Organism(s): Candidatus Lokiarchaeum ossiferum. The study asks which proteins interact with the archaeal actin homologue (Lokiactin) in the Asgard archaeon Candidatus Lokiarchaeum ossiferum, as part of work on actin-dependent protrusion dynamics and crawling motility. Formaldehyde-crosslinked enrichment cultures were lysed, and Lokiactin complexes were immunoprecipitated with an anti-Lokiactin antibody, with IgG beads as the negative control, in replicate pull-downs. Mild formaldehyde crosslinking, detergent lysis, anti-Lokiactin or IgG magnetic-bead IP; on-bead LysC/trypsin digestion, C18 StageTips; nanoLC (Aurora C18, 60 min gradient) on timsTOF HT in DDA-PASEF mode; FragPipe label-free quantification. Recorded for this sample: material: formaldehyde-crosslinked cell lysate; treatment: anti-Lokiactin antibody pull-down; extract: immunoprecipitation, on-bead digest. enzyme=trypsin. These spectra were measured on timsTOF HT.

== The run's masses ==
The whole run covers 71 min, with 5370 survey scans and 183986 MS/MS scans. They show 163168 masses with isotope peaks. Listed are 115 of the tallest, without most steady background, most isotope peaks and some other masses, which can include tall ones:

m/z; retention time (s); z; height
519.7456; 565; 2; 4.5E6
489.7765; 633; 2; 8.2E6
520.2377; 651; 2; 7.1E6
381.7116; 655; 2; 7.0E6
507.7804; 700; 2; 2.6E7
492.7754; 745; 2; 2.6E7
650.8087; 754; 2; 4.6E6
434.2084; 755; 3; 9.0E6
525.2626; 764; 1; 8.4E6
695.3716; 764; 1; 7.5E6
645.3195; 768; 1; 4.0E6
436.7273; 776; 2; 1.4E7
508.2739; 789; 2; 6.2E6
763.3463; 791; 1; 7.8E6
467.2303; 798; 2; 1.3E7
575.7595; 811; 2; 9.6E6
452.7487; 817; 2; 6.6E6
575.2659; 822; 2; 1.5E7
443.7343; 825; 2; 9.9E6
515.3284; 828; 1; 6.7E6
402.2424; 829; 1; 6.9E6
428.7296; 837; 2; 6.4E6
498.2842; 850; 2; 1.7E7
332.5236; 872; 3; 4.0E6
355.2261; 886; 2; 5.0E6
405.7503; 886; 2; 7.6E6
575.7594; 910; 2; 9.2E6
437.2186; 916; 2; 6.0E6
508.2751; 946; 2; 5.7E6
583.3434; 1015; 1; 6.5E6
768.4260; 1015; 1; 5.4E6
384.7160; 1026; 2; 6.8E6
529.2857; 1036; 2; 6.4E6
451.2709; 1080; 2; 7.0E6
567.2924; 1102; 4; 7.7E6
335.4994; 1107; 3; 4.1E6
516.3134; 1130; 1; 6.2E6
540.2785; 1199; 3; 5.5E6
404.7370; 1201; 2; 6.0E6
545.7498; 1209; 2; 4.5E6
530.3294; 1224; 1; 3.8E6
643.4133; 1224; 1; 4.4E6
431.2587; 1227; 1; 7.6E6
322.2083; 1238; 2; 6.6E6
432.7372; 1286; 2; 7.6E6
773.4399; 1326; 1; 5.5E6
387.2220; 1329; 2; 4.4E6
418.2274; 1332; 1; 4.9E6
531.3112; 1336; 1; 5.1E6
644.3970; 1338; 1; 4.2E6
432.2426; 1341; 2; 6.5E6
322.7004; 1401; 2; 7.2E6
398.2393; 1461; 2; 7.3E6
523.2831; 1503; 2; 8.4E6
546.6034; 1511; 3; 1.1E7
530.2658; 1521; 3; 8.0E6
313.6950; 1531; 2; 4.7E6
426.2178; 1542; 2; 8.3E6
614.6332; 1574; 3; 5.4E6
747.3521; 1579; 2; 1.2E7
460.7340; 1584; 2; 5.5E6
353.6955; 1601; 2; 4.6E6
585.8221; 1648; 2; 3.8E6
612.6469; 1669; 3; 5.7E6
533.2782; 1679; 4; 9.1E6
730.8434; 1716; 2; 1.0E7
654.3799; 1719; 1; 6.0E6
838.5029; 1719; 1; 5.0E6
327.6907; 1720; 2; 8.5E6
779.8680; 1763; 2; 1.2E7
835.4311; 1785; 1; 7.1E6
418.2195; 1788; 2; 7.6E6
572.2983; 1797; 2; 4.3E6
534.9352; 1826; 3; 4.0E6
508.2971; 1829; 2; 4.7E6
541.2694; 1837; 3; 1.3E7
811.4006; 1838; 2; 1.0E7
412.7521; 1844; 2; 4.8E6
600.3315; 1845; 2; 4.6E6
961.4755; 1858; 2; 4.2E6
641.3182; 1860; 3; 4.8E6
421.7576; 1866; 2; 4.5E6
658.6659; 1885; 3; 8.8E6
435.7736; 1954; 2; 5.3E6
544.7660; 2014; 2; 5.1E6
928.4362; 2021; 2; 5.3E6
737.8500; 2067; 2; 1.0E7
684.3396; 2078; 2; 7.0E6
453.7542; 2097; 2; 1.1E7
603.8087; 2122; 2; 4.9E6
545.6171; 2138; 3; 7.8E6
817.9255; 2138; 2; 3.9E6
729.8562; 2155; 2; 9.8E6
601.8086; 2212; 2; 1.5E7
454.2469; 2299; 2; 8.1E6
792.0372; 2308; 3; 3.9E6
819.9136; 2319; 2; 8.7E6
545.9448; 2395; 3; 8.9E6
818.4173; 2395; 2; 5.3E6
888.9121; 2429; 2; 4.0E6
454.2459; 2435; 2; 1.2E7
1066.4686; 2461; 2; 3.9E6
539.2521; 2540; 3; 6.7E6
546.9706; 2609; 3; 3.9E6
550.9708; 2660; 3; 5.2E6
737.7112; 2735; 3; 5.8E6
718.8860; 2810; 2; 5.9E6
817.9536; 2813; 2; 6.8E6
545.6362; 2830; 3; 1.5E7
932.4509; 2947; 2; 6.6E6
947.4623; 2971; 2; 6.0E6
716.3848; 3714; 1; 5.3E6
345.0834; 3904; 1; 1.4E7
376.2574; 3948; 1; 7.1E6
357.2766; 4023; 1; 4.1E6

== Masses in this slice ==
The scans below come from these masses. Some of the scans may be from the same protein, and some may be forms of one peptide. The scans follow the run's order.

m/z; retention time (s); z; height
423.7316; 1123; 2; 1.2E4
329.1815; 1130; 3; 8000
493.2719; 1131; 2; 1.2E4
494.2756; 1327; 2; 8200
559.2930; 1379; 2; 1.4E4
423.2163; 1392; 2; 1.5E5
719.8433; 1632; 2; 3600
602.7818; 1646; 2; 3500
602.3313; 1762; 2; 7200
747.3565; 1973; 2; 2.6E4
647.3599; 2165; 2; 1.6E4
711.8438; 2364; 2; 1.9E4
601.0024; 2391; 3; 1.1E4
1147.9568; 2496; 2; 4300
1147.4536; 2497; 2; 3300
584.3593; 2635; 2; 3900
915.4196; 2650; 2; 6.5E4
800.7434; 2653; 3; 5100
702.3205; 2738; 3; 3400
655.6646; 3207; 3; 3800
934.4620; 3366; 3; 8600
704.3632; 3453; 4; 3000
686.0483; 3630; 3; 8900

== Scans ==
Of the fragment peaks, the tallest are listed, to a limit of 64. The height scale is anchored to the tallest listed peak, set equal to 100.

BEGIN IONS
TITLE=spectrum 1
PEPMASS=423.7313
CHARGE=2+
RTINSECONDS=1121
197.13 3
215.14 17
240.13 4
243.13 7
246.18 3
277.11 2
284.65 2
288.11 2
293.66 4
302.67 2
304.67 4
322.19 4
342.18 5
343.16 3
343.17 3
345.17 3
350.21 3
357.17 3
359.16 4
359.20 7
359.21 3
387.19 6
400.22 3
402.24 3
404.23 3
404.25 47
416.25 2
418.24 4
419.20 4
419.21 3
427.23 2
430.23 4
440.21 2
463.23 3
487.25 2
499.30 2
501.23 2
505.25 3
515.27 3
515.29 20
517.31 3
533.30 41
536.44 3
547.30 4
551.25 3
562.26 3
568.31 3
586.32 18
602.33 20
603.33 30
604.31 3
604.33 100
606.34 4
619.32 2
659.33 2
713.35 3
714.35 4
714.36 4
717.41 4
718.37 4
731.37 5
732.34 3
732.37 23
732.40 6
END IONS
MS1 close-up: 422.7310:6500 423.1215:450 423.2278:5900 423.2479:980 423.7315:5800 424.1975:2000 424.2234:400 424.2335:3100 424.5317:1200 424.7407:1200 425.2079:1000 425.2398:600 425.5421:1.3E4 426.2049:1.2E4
Explained peaks: 246.18 is y2; 404.25 is y4; 533.30 is y5; 604.33 is y6; 302.67 is y6(2+); 717.41 is y7; 359.21 is y7(2+); 243.13 is b2; 515.29 is y5-18; 586.32 is y6-18; 293.66 is y6-18(2+); 350.21 is y7-18(2+); 215.14 is a2; 359.16 is int(AEGT); 387.19 is int(EGTV)
Call: ELAEGTVK
Reliability: moderate
Next best: -
Protein: S-adenosylmethionine synthase (NEF87_002542, A0ABY6HTQ9), if the peptide is right

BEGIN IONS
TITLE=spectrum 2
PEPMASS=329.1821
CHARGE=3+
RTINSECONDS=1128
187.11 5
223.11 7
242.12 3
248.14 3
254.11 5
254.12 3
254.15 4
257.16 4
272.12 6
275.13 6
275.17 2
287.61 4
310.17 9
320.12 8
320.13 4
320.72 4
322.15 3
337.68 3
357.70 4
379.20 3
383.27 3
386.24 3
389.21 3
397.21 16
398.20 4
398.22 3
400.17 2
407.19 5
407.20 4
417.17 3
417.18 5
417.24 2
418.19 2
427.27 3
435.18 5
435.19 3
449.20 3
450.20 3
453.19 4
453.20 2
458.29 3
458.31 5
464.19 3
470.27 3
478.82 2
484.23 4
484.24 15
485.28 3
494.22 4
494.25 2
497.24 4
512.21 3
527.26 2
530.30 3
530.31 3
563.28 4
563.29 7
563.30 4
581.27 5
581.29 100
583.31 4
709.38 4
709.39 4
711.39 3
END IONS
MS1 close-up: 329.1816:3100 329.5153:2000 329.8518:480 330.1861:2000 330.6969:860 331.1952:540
Explained peaks: 310.17 is y2; 397.21 is y3; 484.24 is y4; 581.29 is y5; 709.38 is y6; 379.20 is y3-18; 563.29 is y5-18; 485.28 is b4-17; 254.11 is int(PSS-18); 272.12 is int(PSS); 435.19 is int(PSSY)
Call: LYKPSSYK
Reliability: very high
Next best: -
Protein: ABC transmembrane type-1 domain-containing protein (NEF87_000725, A0ABY6HLP9)

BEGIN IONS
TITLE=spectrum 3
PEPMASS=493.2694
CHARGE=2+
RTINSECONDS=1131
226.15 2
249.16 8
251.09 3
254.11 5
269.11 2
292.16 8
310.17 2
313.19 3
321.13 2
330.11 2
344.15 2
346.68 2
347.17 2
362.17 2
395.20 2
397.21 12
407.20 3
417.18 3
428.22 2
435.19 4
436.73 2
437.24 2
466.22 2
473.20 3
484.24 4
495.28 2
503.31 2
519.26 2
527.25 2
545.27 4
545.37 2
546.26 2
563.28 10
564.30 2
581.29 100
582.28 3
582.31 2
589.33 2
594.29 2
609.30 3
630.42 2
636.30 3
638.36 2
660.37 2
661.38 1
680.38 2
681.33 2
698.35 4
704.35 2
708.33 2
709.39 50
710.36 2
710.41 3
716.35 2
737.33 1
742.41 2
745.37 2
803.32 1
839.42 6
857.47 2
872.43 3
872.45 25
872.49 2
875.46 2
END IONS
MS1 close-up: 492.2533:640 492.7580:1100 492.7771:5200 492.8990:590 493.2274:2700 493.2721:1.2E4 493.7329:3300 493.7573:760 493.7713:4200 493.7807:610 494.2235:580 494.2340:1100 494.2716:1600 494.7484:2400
Same neutral mass as scan 2, at another charge and at about the same time. Shared peaks include scan 2's y3, y4, y5 and y6.
Explained peaks: 397.21 is y3; 484.24 is y4; 581.29 is y5; 709.39 is y6; 872.45 is y7; 436.73 is y7(2+); 589.33 is b5; 839.42 is b7; 466.22 is y4-18; 563.28 is y5-18; 346.68 is y6-17(2+); 428.22 is y7-17(2+); 249.16 is a2; 435.19 is int(PSSY); 437.24 is y7(2+)+i
Call: LYKPSSYK
Reliability: very high
Next best: -
Protein: ABC transmembrane type-1 domain-containing protein (NEF87_000725, A0ABY6HLP9)

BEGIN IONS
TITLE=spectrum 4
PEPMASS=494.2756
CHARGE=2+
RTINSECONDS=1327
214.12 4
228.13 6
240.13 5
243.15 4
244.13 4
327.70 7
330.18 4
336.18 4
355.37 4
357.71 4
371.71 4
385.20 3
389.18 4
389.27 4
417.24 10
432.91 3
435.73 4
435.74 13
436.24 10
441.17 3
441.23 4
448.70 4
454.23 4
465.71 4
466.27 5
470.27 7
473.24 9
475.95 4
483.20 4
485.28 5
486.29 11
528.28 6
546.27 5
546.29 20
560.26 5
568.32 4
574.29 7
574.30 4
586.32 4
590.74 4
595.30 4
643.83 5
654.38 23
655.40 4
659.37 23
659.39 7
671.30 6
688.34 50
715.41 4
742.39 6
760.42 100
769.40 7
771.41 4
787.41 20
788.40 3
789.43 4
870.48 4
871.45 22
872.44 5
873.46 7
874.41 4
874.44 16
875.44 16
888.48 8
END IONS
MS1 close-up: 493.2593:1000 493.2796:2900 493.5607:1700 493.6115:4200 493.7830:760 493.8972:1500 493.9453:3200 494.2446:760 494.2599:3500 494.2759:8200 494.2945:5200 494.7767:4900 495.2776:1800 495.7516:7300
Explained peaks: 417.24 is y5; 546.29 is y6; 659.37 is y7; 760.42 is y8; 888.48 is y9; 228.13 is b2; 528.28 is y6-18; 371.71 is y8-18(2+); 871.45 is y9-17; 435.74 is y9-18(2+)
Call: VQTLEAAAGK
Reliability: high
Next best: -
Protein: S-adenosylmethionine synthase (NEF87_002542, A0ABY6HTQ9)

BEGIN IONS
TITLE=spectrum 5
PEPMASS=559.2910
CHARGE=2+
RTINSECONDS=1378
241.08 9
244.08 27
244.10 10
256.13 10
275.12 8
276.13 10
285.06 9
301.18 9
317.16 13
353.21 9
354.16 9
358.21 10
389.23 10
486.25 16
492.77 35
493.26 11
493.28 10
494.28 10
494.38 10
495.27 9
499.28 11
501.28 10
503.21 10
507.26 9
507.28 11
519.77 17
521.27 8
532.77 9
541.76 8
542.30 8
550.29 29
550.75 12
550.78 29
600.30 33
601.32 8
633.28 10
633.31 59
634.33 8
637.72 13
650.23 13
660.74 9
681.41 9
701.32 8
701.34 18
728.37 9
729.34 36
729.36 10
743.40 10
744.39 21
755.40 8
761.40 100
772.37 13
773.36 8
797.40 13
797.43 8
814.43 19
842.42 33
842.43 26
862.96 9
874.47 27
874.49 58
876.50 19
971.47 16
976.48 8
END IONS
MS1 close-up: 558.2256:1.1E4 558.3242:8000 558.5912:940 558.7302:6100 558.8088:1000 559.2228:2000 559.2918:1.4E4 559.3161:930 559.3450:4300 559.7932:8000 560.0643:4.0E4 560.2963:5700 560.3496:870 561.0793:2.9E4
Explained peaks: 633.31 is y5; 317.16 is y5(2+); 761.40 is y6; 874.49 is y7; 244.10 is b2; 600.30 is b5; 729.34 is b6; 842.42 is b7; 971.47 is b8; 743.40 is y6-18; 492.77 is y8-18(2+); 493.26 is y8-17(2+); 814.43 is a7; 550.29 is p-18(2+); 550.78 is p-17(2+); 486.25 is int(LKDE)
Call: DQLKDEIEK
Reliability: very high
Next best: -
Protein: Uncharacterized protein (NEF87_004531, A0ABY6HY18)

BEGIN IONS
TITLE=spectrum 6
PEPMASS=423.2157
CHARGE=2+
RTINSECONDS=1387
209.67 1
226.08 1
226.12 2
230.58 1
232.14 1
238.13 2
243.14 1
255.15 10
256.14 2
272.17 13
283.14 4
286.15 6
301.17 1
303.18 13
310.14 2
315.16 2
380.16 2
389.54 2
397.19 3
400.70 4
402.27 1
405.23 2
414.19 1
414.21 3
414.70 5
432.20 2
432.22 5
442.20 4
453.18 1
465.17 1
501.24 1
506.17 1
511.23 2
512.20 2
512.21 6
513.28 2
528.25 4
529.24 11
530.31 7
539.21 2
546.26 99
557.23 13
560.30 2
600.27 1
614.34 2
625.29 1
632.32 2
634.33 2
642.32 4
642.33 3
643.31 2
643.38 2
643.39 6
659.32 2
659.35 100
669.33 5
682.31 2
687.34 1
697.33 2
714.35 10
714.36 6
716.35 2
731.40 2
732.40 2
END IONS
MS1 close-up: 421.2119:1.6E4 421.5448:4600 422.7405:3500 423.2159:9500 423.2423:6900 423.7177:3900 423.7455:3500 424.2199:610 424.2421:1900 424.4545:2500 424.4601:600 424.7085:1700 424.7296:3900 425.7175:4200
Explained peaks: 530.31 is y6; 659.35 is y7; 529.24 is b5; 600.27 is b6; 513.28 is y6-17; 642.32 is y7-17; 397.19 is b3-18; 511.23 is b5-18; 501.24 is a5; 414.21 is p-18(2+); 414.70 is p-17(2+)
Call: WEVGGAAR
Reliability: low
Next best: -
Protein: Aromatic amino acid beta-eliminating lyase/threonine aldolase domain-containing protein (NEF87_003467, A0ABY6HXV7), if the peptide is right

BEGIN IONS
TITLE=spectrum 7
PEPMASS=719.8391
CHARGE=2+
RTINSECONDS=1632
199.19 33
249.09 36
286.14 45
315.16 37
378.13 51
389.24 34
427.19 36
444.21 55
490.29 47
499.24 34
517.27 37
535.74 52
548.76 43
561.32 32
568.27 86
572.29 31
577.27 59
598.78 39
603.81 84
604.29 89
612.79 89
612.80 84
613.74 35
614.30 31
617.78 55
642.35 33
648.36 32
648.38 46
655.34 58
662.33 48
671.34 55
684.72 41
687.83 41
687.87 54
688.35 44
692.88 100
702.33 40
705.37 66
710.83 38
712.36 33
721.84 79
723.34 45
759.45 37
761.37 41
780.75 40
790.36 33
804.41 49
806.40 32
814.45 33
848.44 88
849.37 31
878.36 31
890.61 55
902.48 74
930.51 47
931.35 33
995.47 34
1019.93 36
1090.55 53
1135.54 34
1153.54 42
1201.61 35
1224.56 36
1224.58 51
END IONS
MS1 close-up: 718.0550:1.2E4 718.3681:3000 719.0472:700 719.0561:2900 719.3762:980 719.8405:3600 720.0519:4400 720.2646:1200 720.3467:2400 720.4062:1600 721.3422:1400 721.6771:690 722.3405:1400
Explained peaks: 389.24 is y3; 490.29 is y4; 561.32 is y5; 648.36 is y6; 848.44 is y8; 995.47 is y9; 548.76 is y10(2+); 1153.54 is y11; 577.27 is y11(2+); 1224.58 is y12; 612.79 is y12(2+); 662.33 is y13(2+); 286.14 is b3; 444.21 is b5; 878.36 is b9; 1135.54 is y11-18; 568.27 is y11-18(2+); 604.29 is y12-17(2+); 710.83 is p-18(2+); 378.13 is int(TM(ox)E)
Call: DVAGTM(ox)EASATELK
Reliability: very high
Next best: -
Protein: Uncharacterized protein (NEF87_004531, A0ABY6HY18)

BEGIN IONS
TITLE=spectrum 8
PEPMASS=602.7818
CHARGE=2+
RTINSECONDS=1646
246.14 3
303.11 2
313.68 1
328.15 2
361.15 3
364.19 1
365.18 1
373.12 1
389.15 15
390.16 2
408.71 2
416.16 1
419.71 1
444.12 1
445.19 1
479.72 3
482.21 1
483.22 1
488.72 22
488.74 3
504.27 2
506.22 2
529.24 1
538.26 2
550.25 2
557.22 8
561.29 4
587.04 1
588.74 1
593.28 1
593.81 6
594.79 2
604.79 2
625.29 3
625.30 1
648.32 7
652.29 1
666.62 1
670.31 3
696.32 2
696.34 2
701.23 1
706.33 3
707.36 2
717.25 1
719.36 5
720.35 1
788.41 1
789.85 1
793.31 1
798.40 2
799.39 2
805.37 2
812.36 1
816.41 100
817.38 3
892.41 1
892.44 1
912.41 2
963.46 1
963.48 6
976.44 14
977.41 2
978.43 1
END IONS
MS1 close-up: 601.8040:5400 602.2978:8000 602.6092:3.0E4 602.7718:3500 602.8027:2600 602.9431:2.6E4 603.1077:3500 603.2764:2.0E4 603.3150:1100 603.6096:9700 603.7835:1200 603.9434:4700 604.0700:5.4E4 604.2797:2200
Explained peaks: 504.27 is y4; 561.29 is y5; 648.32 is y6; 719.36 is y7; 816.41 is y8; 408.71 is y8(2+); 976.44 is y9; 488.72 is y9(2+); 389.15 is b3; 798.40 is y8-18; 479.72 is y9-18(2+); 361.15 is a3; 416.16 is int(C(cam)PAS); 557.22 is int(PASGED)
Call: DLC(cam)PASGEDIK
Reliability: very high
Next best: -
Protein: S-adenosylmethionine synthase (NEF87_002542, A0ABY6HTQ9)

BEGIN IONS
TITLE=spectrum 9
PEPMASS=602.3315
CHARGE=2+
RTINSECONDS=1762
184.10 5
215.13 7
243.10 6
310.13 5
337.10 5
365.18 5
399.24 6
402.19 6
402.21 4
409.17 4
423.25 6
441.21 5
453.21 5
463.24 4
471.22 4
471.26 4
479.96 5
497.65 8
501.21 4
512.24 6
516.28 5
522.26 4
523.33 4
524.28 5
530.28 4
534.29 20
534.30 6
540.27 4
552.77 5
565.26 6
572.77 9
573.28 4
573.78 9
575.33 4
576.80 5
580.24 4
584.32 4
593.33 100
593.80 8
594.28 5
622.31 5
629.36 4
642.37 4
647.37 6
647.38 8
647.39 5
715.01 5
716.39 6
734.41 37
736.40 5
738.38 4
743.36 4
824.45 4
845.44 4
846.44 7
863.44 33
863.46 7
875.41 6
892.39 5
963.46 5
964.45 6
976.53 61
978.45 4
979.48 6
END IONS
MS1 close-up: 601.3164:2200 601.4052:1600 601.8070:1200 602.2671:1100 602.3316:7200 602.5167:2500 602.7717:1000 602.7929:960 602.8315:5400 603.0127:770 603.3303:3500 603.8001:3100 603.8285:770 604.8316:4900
Explained peaks: 463.24 is y4; 534.29 is y5; 647.37 is y6; 734.41 is y7; 863.44 is y8; 976.53 is y9; 516.28 is y5-18; 629.36 is y6-18; 716.39 is y7-18; 845.44 is y8-18; 540.27 is b5-17; 824.45 is b8-18; 593.33 is p-18(2+)
Call: QVIESLATSQK
Reliability: very high
Next best: -
Protein: DUF1015 domain-containing protein (NEF87_003666, A0ABY6HV41)

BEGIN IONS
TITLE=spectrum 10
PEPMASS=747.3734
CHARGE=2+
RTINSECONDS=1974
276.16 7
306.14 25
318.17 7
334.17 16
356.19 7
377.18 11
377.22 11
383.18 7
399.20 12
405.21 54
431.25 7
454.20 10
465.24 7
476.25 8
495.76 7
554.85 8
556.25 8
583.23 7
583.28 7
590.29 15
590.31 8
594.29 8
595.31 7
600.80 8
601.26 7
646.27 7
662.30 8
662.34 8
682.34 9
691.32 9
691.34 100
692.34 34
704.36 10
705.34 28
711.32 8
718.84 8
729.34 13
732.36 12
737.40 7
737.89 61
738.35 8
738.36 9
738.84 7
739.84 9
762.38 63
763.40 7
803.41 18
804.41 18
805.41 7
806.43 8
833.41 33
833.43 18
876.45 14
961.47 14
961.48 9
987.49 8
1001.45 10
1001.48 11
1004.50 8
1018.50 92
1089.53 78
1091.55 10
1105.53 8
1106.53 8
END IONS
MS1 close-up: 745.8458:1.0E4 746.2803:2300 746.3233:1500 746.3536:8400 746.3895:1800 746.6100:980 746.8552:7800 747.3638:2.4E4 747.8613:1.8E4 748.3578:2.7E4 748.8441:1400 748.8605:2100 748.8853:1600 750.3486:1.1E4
Explained peaks: 318.17 is y4; 465.24 is y5; 594.29 is y6; 691.34 is y7; 762.38 is y8; 833.41 is y9; 961.47 is y10; 1018.50 is y11; 1089.53 is y12; 306.14 is b3; 405.21 is b4; 476.25 is b5; 732.36 is b8; 803.41 is b9; 1001.48 is y11-17; 377.22 is a4; 738.36 is p-18(2+); 334.17 is int(AYV)
Call: AAYVAGQAAPEFGGGK
Reliability: very high
Next best: -
Protein: S-adenosylmethionine synthase (NEF87_002542, A0ABY6HTQ9)
Probable second peptide in the scan: GETTTEAVDAATAEK/2 at m/z 747.35, with 590.31 is y6; 705.34 is y7; 804.41 is y8; 1105.53 is y11

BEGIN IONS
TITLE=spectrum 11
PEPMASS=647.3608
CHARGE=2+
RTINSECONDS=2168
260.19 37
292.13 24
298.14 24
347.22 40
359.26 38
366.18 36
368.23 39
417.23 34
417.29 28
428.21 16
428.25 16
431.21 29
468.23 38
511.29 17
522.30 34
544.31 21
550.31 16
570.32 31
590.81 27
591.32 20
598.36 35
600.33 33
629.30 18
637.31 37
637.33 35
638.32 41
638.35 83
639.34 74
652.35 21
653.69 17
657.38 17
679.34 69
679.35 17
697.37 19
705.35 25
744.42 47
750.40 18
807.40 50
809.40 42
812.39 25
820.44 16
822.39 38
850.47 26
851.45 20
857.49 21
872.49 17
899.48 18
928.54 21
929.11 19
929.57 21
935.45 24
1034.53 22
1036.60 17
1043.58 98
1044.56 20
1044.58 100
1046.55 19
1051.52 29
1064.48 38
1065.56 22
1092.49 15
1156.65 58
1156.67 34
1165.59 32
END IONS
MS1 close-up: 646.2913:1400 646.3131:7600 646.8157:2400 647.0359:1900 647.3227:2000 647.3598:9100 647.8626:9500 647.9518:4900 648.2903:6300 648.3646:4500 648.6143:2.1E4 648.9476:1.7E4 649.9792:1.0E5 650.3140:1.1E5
Explained peaks: 359.26 is y3; 744.42 is y7; 928.54 is y9; 1043.58 is y10; 522.30 is y10(2+); 1156.65 is y11; 366.18 is b3; 550.31 is b5; 679.34 is b6; 807.40 is b7; 935.45 is b9; 468.23 is b9(2+); 1034.53 is b10; 598.36 is y6-17; 570.32 is y11-17(2+); 431.21 is b8-17(2+); 638.35 is p-18(2+); 1044.58 is y10+i
Call: HLDALEQAGVIK
Reliability: very high
Next best: -
Protein: Uncharacterized protein (NEF87_004531, A0ABY6HY18)

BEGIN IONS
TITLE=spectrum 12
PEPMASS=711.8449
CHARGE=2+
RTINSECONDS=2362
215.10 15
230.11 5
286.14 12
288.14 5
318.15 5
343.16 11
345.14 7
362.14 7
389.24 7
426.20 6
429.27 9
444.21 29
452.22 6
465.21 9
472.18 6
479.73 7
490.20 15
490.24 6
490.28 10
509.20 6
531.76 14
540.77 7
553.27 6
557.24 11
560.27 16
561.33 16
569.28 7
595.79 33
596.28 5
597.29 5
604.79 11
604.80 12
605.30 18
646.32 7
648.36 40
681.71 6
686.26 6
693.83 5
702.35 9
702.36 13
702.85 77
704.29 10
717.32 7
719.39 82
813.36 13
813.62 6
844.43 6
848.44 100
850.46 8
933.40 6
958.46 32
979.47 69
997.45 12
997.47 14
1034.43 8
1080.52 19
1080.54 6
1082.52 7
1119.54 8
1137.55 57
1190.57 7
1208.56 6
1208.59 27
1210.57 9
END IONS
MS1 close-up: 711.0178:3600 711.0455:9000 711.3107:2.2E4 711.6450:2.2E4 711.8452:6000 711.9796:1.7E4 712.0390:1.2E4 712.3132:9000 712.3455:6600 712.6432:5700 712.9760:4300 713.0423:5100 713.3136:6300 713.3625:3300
Compared with scan 7, this peptide measures about 15.99 Da lighter. The peaks in common include that scan's b3, b5, y3, y4, y5, y6 and y8. Shifted by that mass, divided by the ion's charge: that scan's y9 to 979.47, y10(2+) to 540.77, y11 to 1137.55, y11(2+) to 569.28, y12 to 1208.59.
Explained peaks: 389.24 is y3; 490.28 is y4; 561.33 is y5; 648.36 is y6; 719.39 is y7; 848.44 is y8; 979.47 is y9; 490.24 is y9(2+); 1080.52 is y10; 540.77 is y10(2+); 1137.55 is y11; 569.28 is y11(2+); 1208.59 is y12; 604.79 is y12(2+); 215.10 is b2; 286.14 is b3; 343.16 is b4; 444.21 is b5; 704.29 is b7; 933.40 is b10; 702.36 is y7-17; 531.76 is y10-18(2+); 1119.54 is y11-18; 560.27 is y11-18(2+); 1190.57 is y12-18; 595.79 is y12-18(2+); 596.28 is y12-17(2+); 426.20 is b5-18; 557.24 is b6-18; 702.85 is p-18(2+); 230.11 is int(AGT); 362.14 is int(TME)
Call: DVAGTMEASATELK
Reliability: very high
Next best: -
Protein: Uncharacterized protein (NEF87_004531, A0ABY6HY18)

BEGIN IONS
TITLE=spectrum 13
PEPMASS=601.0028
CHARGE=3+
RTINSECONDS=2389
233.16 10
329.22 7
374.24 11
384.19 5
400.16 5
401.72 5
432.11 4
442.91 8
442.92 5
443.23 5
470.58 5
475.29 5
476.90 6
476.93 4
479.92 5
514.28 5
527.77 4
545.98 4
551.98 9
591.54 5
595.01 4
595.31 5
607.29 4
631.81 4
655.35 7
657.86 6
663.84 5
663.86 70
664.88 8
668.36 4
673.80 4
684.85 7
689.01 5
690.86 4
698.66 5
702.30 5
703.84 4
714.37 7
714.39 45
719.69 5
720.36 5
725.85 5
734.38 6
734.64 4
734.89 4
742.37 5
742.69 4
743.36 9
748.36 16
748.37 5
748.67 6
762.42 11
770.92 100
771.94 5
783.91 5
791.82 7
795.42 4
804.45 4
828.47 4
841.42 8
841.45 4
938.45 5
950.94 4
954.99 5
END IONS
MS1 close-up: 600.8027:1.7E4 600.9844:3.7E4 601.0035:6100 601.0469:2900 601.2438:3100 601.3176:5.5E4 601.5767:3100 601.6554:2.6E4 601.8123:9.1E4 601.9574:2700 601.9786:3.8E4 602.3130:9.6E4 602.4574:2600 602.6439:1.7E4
Explained peaks: 663.86 is y11(2+); 714.39 is y12(2+); 770.92 is y13(2+); 551.98 is y14(3+); 374.24 is b3; 475.29 is b4; 514.28 is y8-17(2+); 655.35 is y11-17(2+); 233.16 is a2; 384.19 is int(TPNA)
Call: FILTPNAKDDELIRR
Reliability: low
Next best: -
Protein: ABC transmembrane type-1 domain-containing protein (NEF87_000725, A0ABY6HLP9), if the peptide is right

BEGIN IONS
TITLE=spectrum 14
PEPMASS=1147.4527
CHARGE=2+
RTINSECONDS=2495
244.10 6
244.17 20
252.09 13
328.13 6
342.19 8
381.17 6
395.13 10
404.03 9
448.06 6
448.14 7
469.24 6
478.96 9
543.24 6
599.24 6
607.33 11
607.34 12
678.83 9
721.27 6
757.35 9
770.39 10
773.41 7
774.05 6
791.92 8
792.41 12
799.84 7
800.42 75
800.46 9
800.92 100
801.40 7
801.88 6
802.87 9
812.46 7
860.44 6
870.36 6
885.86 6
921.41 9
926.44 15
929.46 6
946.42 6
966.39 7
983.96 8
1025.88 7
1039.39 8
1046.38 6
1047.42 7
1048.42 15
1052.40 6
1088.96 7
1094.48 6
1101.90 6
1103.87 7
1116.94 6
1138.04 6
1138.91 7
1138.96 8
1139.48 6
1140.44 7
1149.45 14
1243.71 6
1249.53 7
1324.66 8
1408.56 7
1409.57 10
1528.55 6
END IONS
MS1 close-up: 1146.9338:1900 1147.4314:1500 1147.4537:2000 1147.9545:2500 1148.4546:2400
Explained peaks: 244.17 is y2; 607.34 is y5; 1408.56 is y11; 885.86 is y14(2+); 1047.42 is y16(2+); 1046.38 is b8; 721.27 is b6-18; 1138.96 is p-17(2+); 1409.57 is y11+i
Call: EAYC(cam)SQFC(cam)C(cam)YTGC(cam)YVTPK
Reliability: low
Next best: -
Protein: Uncharacterized protein (NEF87_001991, A0ABY6HT28), if the peptide is right

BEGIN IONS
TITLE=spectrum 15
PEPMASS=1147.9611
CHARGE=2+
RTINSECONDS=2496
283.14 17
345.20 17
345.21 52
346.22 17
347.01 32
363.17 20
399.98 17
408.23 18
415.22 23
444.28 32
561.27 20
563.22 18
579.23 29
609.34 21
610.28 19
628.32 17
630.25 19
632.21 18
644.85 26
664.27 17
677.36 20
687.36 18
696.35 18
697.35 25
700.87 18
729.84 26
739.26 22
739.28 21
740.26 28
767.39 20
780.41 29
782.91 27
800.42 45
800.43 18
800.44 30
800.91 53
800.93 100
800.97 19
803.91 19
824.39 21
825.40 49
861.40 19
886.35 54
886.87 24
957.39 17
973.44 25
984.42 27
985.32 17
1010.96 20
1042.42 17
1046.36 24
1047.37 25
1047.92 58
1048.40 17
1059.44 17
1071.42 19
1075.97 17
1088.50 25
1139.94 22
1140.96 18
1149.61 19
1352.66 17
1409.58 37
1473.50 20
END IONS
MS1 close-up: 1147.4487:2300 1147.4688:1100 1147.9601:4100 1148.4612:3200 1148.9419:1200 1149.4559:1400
Explained peaks: 345.21 is y3; 444.28 is y4; 767.39 is y6; 824.39 is y7; 1088.50 is y9; 739.28 is b6; 886.35 is b7; 1046.36 is b8; 1047.37 is b8+i
Call: EAYC(cam)SQFC(cam)C(cam)YTGC(cam)YVTPK via the M+1 peak
Reliability: low
Next best: -
Protein: Uncharacterized protein (NEF87_001991, A0ABY6HT28), if the peptide is right

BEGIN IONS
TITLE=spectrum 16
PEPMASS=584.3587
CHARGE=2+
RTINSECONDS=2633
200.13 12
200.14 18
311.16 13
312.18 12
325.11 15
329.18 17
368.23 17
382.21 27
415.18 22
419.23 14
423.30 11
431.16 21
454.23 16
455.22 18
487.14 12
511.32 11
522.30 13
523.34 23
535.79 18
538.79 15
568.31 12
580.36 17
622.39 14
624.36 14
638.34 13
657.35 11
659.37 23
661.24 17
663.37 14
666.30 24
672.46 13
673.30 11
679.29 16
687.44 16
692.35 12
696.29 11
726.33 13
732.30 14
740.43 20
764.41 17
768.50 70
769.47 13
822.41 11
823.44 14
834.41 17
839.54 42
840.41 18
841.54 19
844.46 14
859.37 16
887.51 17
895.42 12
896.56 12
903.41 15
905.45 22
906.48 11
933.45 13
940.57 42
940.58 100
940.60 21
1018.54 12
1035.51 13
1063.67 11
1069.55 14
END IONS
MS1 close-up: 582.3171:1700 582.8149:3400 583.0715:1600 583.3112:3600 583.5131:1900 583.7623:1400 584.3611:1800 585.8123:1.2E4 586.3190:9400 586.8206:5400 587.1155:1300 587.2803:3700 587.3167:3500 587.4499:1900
Explained peaks: 768.50 is y7; 839.54 is y8; 940.58 is y9; 329.18 is b3; 382.21 is b4-18; 200.14 is a2; 622.39 is int(PQGLIL)
Call: NITAPQGLILK
Reliability: low
Next best: -
Protein: dihydropteroate synthase (NEF87_004582, A0ABY6HZI7), if the peptide is right

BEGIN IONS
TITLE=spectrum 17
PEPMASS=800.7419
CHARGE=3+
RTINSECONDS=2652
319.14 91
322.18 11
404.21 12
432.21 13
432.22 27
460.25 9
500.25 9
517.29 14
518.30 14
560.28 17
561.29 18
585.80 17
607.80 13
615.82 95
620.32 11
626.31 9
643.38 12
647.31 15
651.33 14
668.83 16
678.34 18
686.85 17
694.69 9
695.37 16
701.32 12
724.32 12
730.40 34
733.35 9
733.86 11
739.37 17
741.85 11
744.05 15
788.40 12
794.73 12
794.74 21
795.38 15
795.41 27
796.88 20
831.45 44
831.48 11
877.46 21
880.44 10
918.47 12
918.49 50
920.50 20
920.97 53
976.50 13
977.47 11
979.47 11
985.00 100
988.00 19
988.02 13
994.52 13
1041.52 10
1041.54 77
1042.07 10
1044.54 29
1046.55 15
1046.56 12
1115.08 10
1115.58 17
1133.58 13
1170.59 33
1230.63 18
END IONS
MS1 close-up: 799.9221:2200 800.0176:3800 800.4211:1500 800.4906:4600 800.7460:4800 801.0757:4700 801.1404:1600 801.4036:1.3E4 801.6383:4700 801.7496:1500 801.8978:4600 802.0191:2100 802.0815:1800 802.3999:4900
Explained peaks: no assignments
Call: none found

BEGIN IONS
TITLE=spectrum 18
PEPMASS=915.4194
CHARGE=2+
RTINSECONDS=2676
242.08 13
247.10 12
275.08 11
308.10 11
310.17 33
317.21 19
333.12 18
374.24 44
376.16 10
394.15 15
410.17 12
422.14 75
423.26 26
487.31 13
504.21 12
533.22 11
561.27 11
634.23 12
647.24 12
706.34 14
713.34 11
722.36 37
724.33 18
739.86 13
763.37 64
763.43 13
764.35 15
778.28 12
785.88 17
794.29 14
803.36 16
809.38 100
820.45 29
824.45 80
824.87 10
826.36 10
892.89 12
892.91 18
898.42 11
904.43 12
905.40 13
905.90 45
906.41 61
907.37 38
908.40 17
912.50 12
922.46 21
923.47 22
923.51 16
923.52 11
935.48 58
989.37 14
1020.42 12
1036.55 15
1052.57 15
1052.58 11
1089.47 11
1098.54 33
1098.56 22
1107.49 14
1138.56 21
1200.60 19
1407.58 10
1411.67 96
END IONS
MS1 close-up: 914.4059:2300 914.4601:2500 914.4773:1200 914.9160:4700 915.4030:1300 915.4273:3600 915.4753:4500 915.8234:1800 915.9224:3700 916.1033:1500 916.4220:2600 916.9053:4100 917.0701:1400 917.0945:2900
Explained peaks: 310.17 is y2; 423.26 is y3; 824.45 is y7; 923.52 is y8; 1052.57 is y9; 785.88 is y13(2+); 647.24 is b6; 778.28 is b7; 1407.58 is b13; 242.08 is b3-18; 989.37 is b9-17; 906.41 is p-18(2+)
Call: DGSIC(cam)NMEVSSNIIYK
Reliability: high
Next best: -
Protein: Adaptive-response sensory-kinase SasA (NEF87_003472, A0ABY6HWG1)

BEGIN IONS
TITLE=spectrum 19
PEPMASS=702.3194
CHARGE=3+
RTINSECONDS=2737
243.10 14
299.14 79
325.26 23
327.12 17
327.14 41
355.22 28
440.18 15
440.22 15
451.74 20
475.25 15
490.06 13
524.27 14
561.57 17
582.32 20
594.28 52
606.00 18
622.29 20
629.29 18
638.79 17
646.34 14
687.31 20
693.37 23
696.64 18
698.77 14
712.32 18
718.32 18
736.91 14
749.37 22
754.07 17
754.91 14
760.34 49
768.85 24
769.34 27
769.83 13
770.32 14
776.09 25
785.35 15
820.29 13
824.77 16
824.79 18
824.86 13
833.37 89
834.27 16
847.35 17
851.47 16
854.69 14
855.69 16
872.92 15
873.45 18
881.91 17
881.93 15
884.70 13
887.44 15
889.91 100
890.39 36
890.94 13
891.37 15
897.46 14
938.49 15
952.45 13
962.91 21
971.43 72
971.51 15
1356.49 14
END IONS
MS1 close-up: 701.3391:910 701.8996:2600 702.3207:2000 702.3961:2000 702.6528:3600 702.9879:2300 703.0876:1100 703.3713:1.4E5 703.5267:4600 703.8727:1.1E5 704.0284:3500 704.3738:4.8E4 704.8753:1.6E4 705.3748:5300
Explained peaks: 475.25 is y4; 749.37 is y6; 768.85 is y12(2+); 833.37 is y13(2+); 889.91 is y14(2+); 971.43 is y15(2+); 327.14 is b2; 440.22 is b3; 629.29 is y10-18(2+); 760.34 is y12-17(2+); 824.86 is y13-17(2+); 962.91 is y15-17(2+); 299.14 is a2; 696.64 is p-17(3+)
Call: YYIENFDTYFHHNVDK
Reliability: high
Next best: -
Protein: S-adenosylmethionine synthase (NEF87_002542, A0ABY6HTQ9)

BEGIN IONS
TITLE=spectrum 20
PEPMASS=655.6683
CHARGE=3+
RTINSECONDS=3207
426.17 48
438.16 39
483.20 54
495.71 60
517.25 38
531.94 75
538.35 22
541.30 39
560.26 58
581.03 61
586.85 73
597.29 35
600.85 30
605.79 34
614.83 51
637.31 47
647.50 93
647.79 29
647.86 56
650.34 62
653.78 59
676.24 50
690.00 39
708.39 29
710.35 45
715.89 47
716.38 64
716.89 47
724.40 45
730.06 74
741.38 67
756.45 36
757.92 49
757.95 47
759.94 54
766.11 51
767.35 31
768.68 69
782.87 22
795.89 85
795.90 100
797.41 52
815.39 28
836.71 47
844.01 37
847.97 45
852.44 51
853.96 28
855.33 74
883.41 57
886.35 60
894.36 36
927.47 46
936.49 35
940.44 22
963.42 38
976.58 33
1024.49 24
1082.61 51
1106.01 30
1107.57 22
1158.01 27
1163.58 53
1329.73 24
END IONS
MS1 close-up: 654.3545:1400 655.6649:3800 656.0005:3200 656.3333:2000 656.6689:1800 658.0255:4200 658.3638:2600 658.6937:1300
Explained peaks: 756.45 is y6; 541.30 is y9(2+); 614.83 is y10(2+); 1329.73 is y11; 715.89 is y12(2+); 795.90 is y13(2+); 852.44 is b14(2+)
Call: FNIC(cam)TTFPIDIRPQDK
Reliability: high
Next best: -
Protein: Uncharacterized protein (NEF87_001991, A0ABY6HT28)

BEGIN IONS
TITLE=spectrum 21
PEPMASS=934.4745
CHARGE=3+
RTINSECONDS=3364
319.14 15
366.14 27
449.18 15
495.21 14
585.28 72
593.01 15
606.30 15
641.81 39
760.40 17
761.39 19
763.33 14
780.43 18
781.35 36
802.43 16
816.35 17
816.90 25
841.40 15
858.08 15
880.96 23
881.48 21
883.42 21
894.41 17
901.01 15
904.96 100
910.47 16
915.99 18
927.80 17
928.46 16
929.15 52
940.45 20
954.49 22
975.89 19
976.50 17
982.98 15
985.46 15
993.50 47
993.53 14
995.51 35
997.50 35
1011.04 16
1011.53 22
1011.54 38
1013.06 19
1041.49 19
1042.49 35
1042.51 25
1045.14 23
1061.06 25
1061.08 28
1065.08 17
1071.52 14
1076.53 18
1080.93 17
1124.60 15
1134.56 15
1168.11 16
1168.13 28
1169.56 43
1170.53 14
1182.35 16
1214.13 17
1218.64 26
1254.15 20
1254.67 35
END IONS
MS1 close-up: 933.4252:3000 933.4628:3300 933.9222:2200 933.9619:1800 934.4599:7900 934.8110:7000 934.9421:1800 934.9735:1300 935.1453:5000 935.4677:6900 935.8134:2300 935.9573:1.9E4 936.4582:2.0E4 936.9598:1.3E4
Explained peaks: 883.42 is y7; 1041.49 is y9; 1169.56 is y10; 585.28 is y10(2+); 641.81 is y11(2+); 904.96 is y16(2+); 954.49 is y17(2+); 1011.04 is y18(2+); 1124.60 is y20(2+); 1168.11 is y21(2+); 1218.64 is y22(2+); 1254.15 is y23(2+); 366.14 is b3; 781.35 is b7; 993.50 is b9; 760.40 is b14(2+); 880.96 is b16(2+); 449.18 is b4-18; 763.33 is b7-18; 928.46 is p-18(3+); 1011.53 is y18(2+)+i; 1042.51 is y9+i; 1254.67 is y23(2+)+i
Call: YMATSQVLVPSKDVLQGTEEYLVCK
Reliability: high
Next best: -

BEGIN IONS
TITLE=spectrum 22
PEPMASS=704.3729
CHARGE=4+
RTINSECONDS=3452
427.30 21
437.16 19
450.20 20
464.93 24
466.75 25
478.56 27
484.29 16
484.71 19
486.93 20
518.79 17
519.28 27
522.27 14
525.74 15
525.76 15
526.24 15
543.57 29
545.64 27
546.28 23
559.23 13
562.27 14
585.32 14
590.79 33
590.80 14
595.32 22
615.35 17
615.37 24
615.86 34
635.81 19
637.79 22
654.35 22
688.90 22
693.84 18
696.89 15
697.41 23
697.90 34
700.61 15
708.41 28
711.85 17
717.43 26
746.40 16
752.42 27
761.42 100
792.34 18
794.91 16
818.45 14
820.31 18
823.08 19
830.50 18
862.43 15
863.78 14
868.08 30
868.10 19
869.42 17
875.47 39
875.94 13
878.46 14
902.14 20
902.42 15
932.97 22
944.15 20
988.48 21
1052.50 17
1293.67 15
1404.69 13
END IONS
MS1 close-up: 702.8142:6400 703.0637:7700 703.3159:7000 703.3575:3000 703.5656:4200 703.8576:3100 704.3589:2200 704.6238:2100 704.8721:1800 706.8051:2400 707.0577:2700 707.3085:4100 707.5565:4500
Explained peaks: 717.43 is y6; 830.50 is y7; 615.37 is y11(2+); 696.89 is y12(2+); 464.93 is y12(3+); 761.42 is y13(2+); 545.64 is y14(3+); 875.47 is y15(2+); 932.97 is y16(2+); 868.10 is y23(3+); 595.32 is b6; 708.41 is b7; 590.79 is b11(2+); 1293.67 is b12; 711.85 is b13(2+); 752.42 is y13-18(2+); 988.48 is y17-17(2+); 466.75 is b9-18(2+); 1404.69 is b13-18; 450.20 is int(YSAQ); 484.29 is int(DVIR)
Call: IVTHSGINQDDIEYSAQIISDVIRK
Reliability: high
Next best: -
Protein: Aromatic amino acid beta-eliminating lyase/threonine aldolase domain-containing protein (NEF87_003467, A0ABY6HXV7)

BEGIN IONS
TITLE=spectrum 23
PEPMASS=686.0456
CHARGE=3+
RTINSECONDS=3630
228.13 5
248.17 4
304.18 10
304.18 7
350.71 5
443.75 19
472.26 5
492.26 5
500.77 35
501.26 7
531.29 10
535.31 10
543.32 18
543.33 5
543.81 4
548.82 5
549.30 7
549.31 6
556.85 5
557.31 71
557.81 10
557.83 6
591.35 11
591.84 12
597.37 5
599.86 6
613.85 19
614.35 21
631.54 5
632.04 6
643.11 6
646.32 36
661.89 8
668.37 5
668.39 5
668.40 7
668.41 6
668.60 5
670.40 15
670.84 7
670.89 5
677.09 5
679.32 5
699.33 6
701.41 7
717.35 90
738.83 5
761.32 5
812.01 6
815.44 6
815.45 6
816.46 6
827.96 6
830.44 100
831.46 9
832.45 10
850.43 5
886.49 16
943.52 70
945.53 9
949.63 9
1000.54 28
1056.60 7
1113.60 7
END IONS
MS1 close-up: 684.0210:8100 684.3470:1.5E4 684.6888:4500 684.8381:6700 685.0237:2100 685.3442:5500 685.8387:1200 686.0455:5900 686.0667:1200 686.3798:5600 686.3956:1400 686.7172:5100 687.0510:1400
Explained peaks: no assignments
Call: none found

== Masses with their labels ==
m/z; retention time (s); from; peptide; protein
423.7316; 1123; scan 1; ELAEGTVK (uncertain); S-adenosylmethionine synthase (A0ABY6HTQ9), if the peptide is right
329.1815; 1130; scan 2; LYKPSSYK; ABC transmembrane type-1 domain-containing protein (A0ABY6HLP9)
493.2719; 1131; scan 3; LYKPSSYK; ABC transmembrane type-1 domain-containing protein (A0ABY6HLP9)
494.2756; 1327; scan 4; VQTLEAAAGK; S-adenosylmethionine synthase (A0ABY6HTQ9)
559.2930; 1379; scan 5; DQLKDEIEK; Uncharacterized protein (A0ABY6HY18)
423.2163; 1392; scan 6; WEVGGAAR (only a guess); Aromatic amino acid beta-eliminating lyase/threonine aldolase domain-containing protein (A0ABY6HXV7), if the peptide is right
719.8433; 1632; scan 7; DVAGTM(ox)EASATELK; Uncharacterized protein (A0ABY6HY18)
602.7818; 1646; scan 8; DLC(cam)PASGEDIK; S-adenosylmethionine synthase (A0ABY6HTQ9)
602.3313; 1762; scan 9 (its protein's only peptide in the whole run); QVIESLATSQK; DUF1015 domain-containing protein (A0ABY6HV41) (rests on one peptide)
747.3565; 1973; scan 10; AAYVAGQAAPEFGGGK; S-adenosylmethionine synthase (A0ABY6HTQ9)
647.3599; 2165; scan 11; HLDALEQAGVIK; Uncharacterized protein (A0ABY6HY18)
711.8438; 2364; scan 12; DVAGTMEASATELK; Uncharacterized protein (A0ABY6HY18)
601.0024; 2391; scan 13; FILTPNAKDDELIRR (uncertain); ABC transmembrane type-1 domain-containing protein (A0ABY6HLP9), if the peptide is right
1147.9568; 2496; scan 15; EAYC(cam)SQFC(cam)C(cam)YTGC(cam)YVTPK via the M+1 peak (only a guess); Uncharacterized protein (A0ABY6HT28), if the peptide is right
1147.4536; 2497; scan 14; EAYC(cam)SQFC(cam)C(cam)YTGC(cam)YVTPK (uncertain); Uncharacterized protein (A0ABY6HT28), if the peptide is right
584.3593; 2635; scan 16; NITAPQGLILK (uncertain); dihydropteroate synthase (A0ABY6HZI7), if the peptide is right
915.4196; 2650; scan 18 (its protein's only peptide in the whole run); DGSIC(cam)NMEVSSNIIYK; Adaptive-response sensory-kinase SasA (A0ABY6HWG1) (rests on one peptide)
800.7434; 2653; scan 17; unlabelled; -
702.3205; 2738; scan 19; YYIENFDTYFHHNVDK; S-adenosylmethionine synthase (A0ABY6HTQ9)
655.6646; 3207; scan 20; FNIC(cam)TTFPIDIRPQDK; Uncharacterized protein (A0ABY6HT28)
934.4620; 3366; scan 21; YMATSQVLVPSKDVLQGTEEYLVCK; -
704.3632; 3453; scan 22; IVTHSGINQDDIEYSAQIISDVIRK; Aromatic amino acid beta-eliminating lyase/threonine aldolase domain-containing protein (A0ABY6HXV7)
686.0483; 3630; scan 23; unlabelled; -

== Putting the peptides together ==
- Scans 4, 8, 10 and 19: 4 peptides of S-adenosylmethionine synthase (NEF87_002542, A0ABY6HTQ9). These scans cover residues 47-78, 194-204 and 304-313 of its 408 residues. Scan 1 may belong here too.
- Scans 5, 7, 11 and 12: 3 peptides of Uncharacterized protein (NEF87_004531, A0ABY6HY18). These scans cover residues 86-111 and 201-209 of its 216 residues.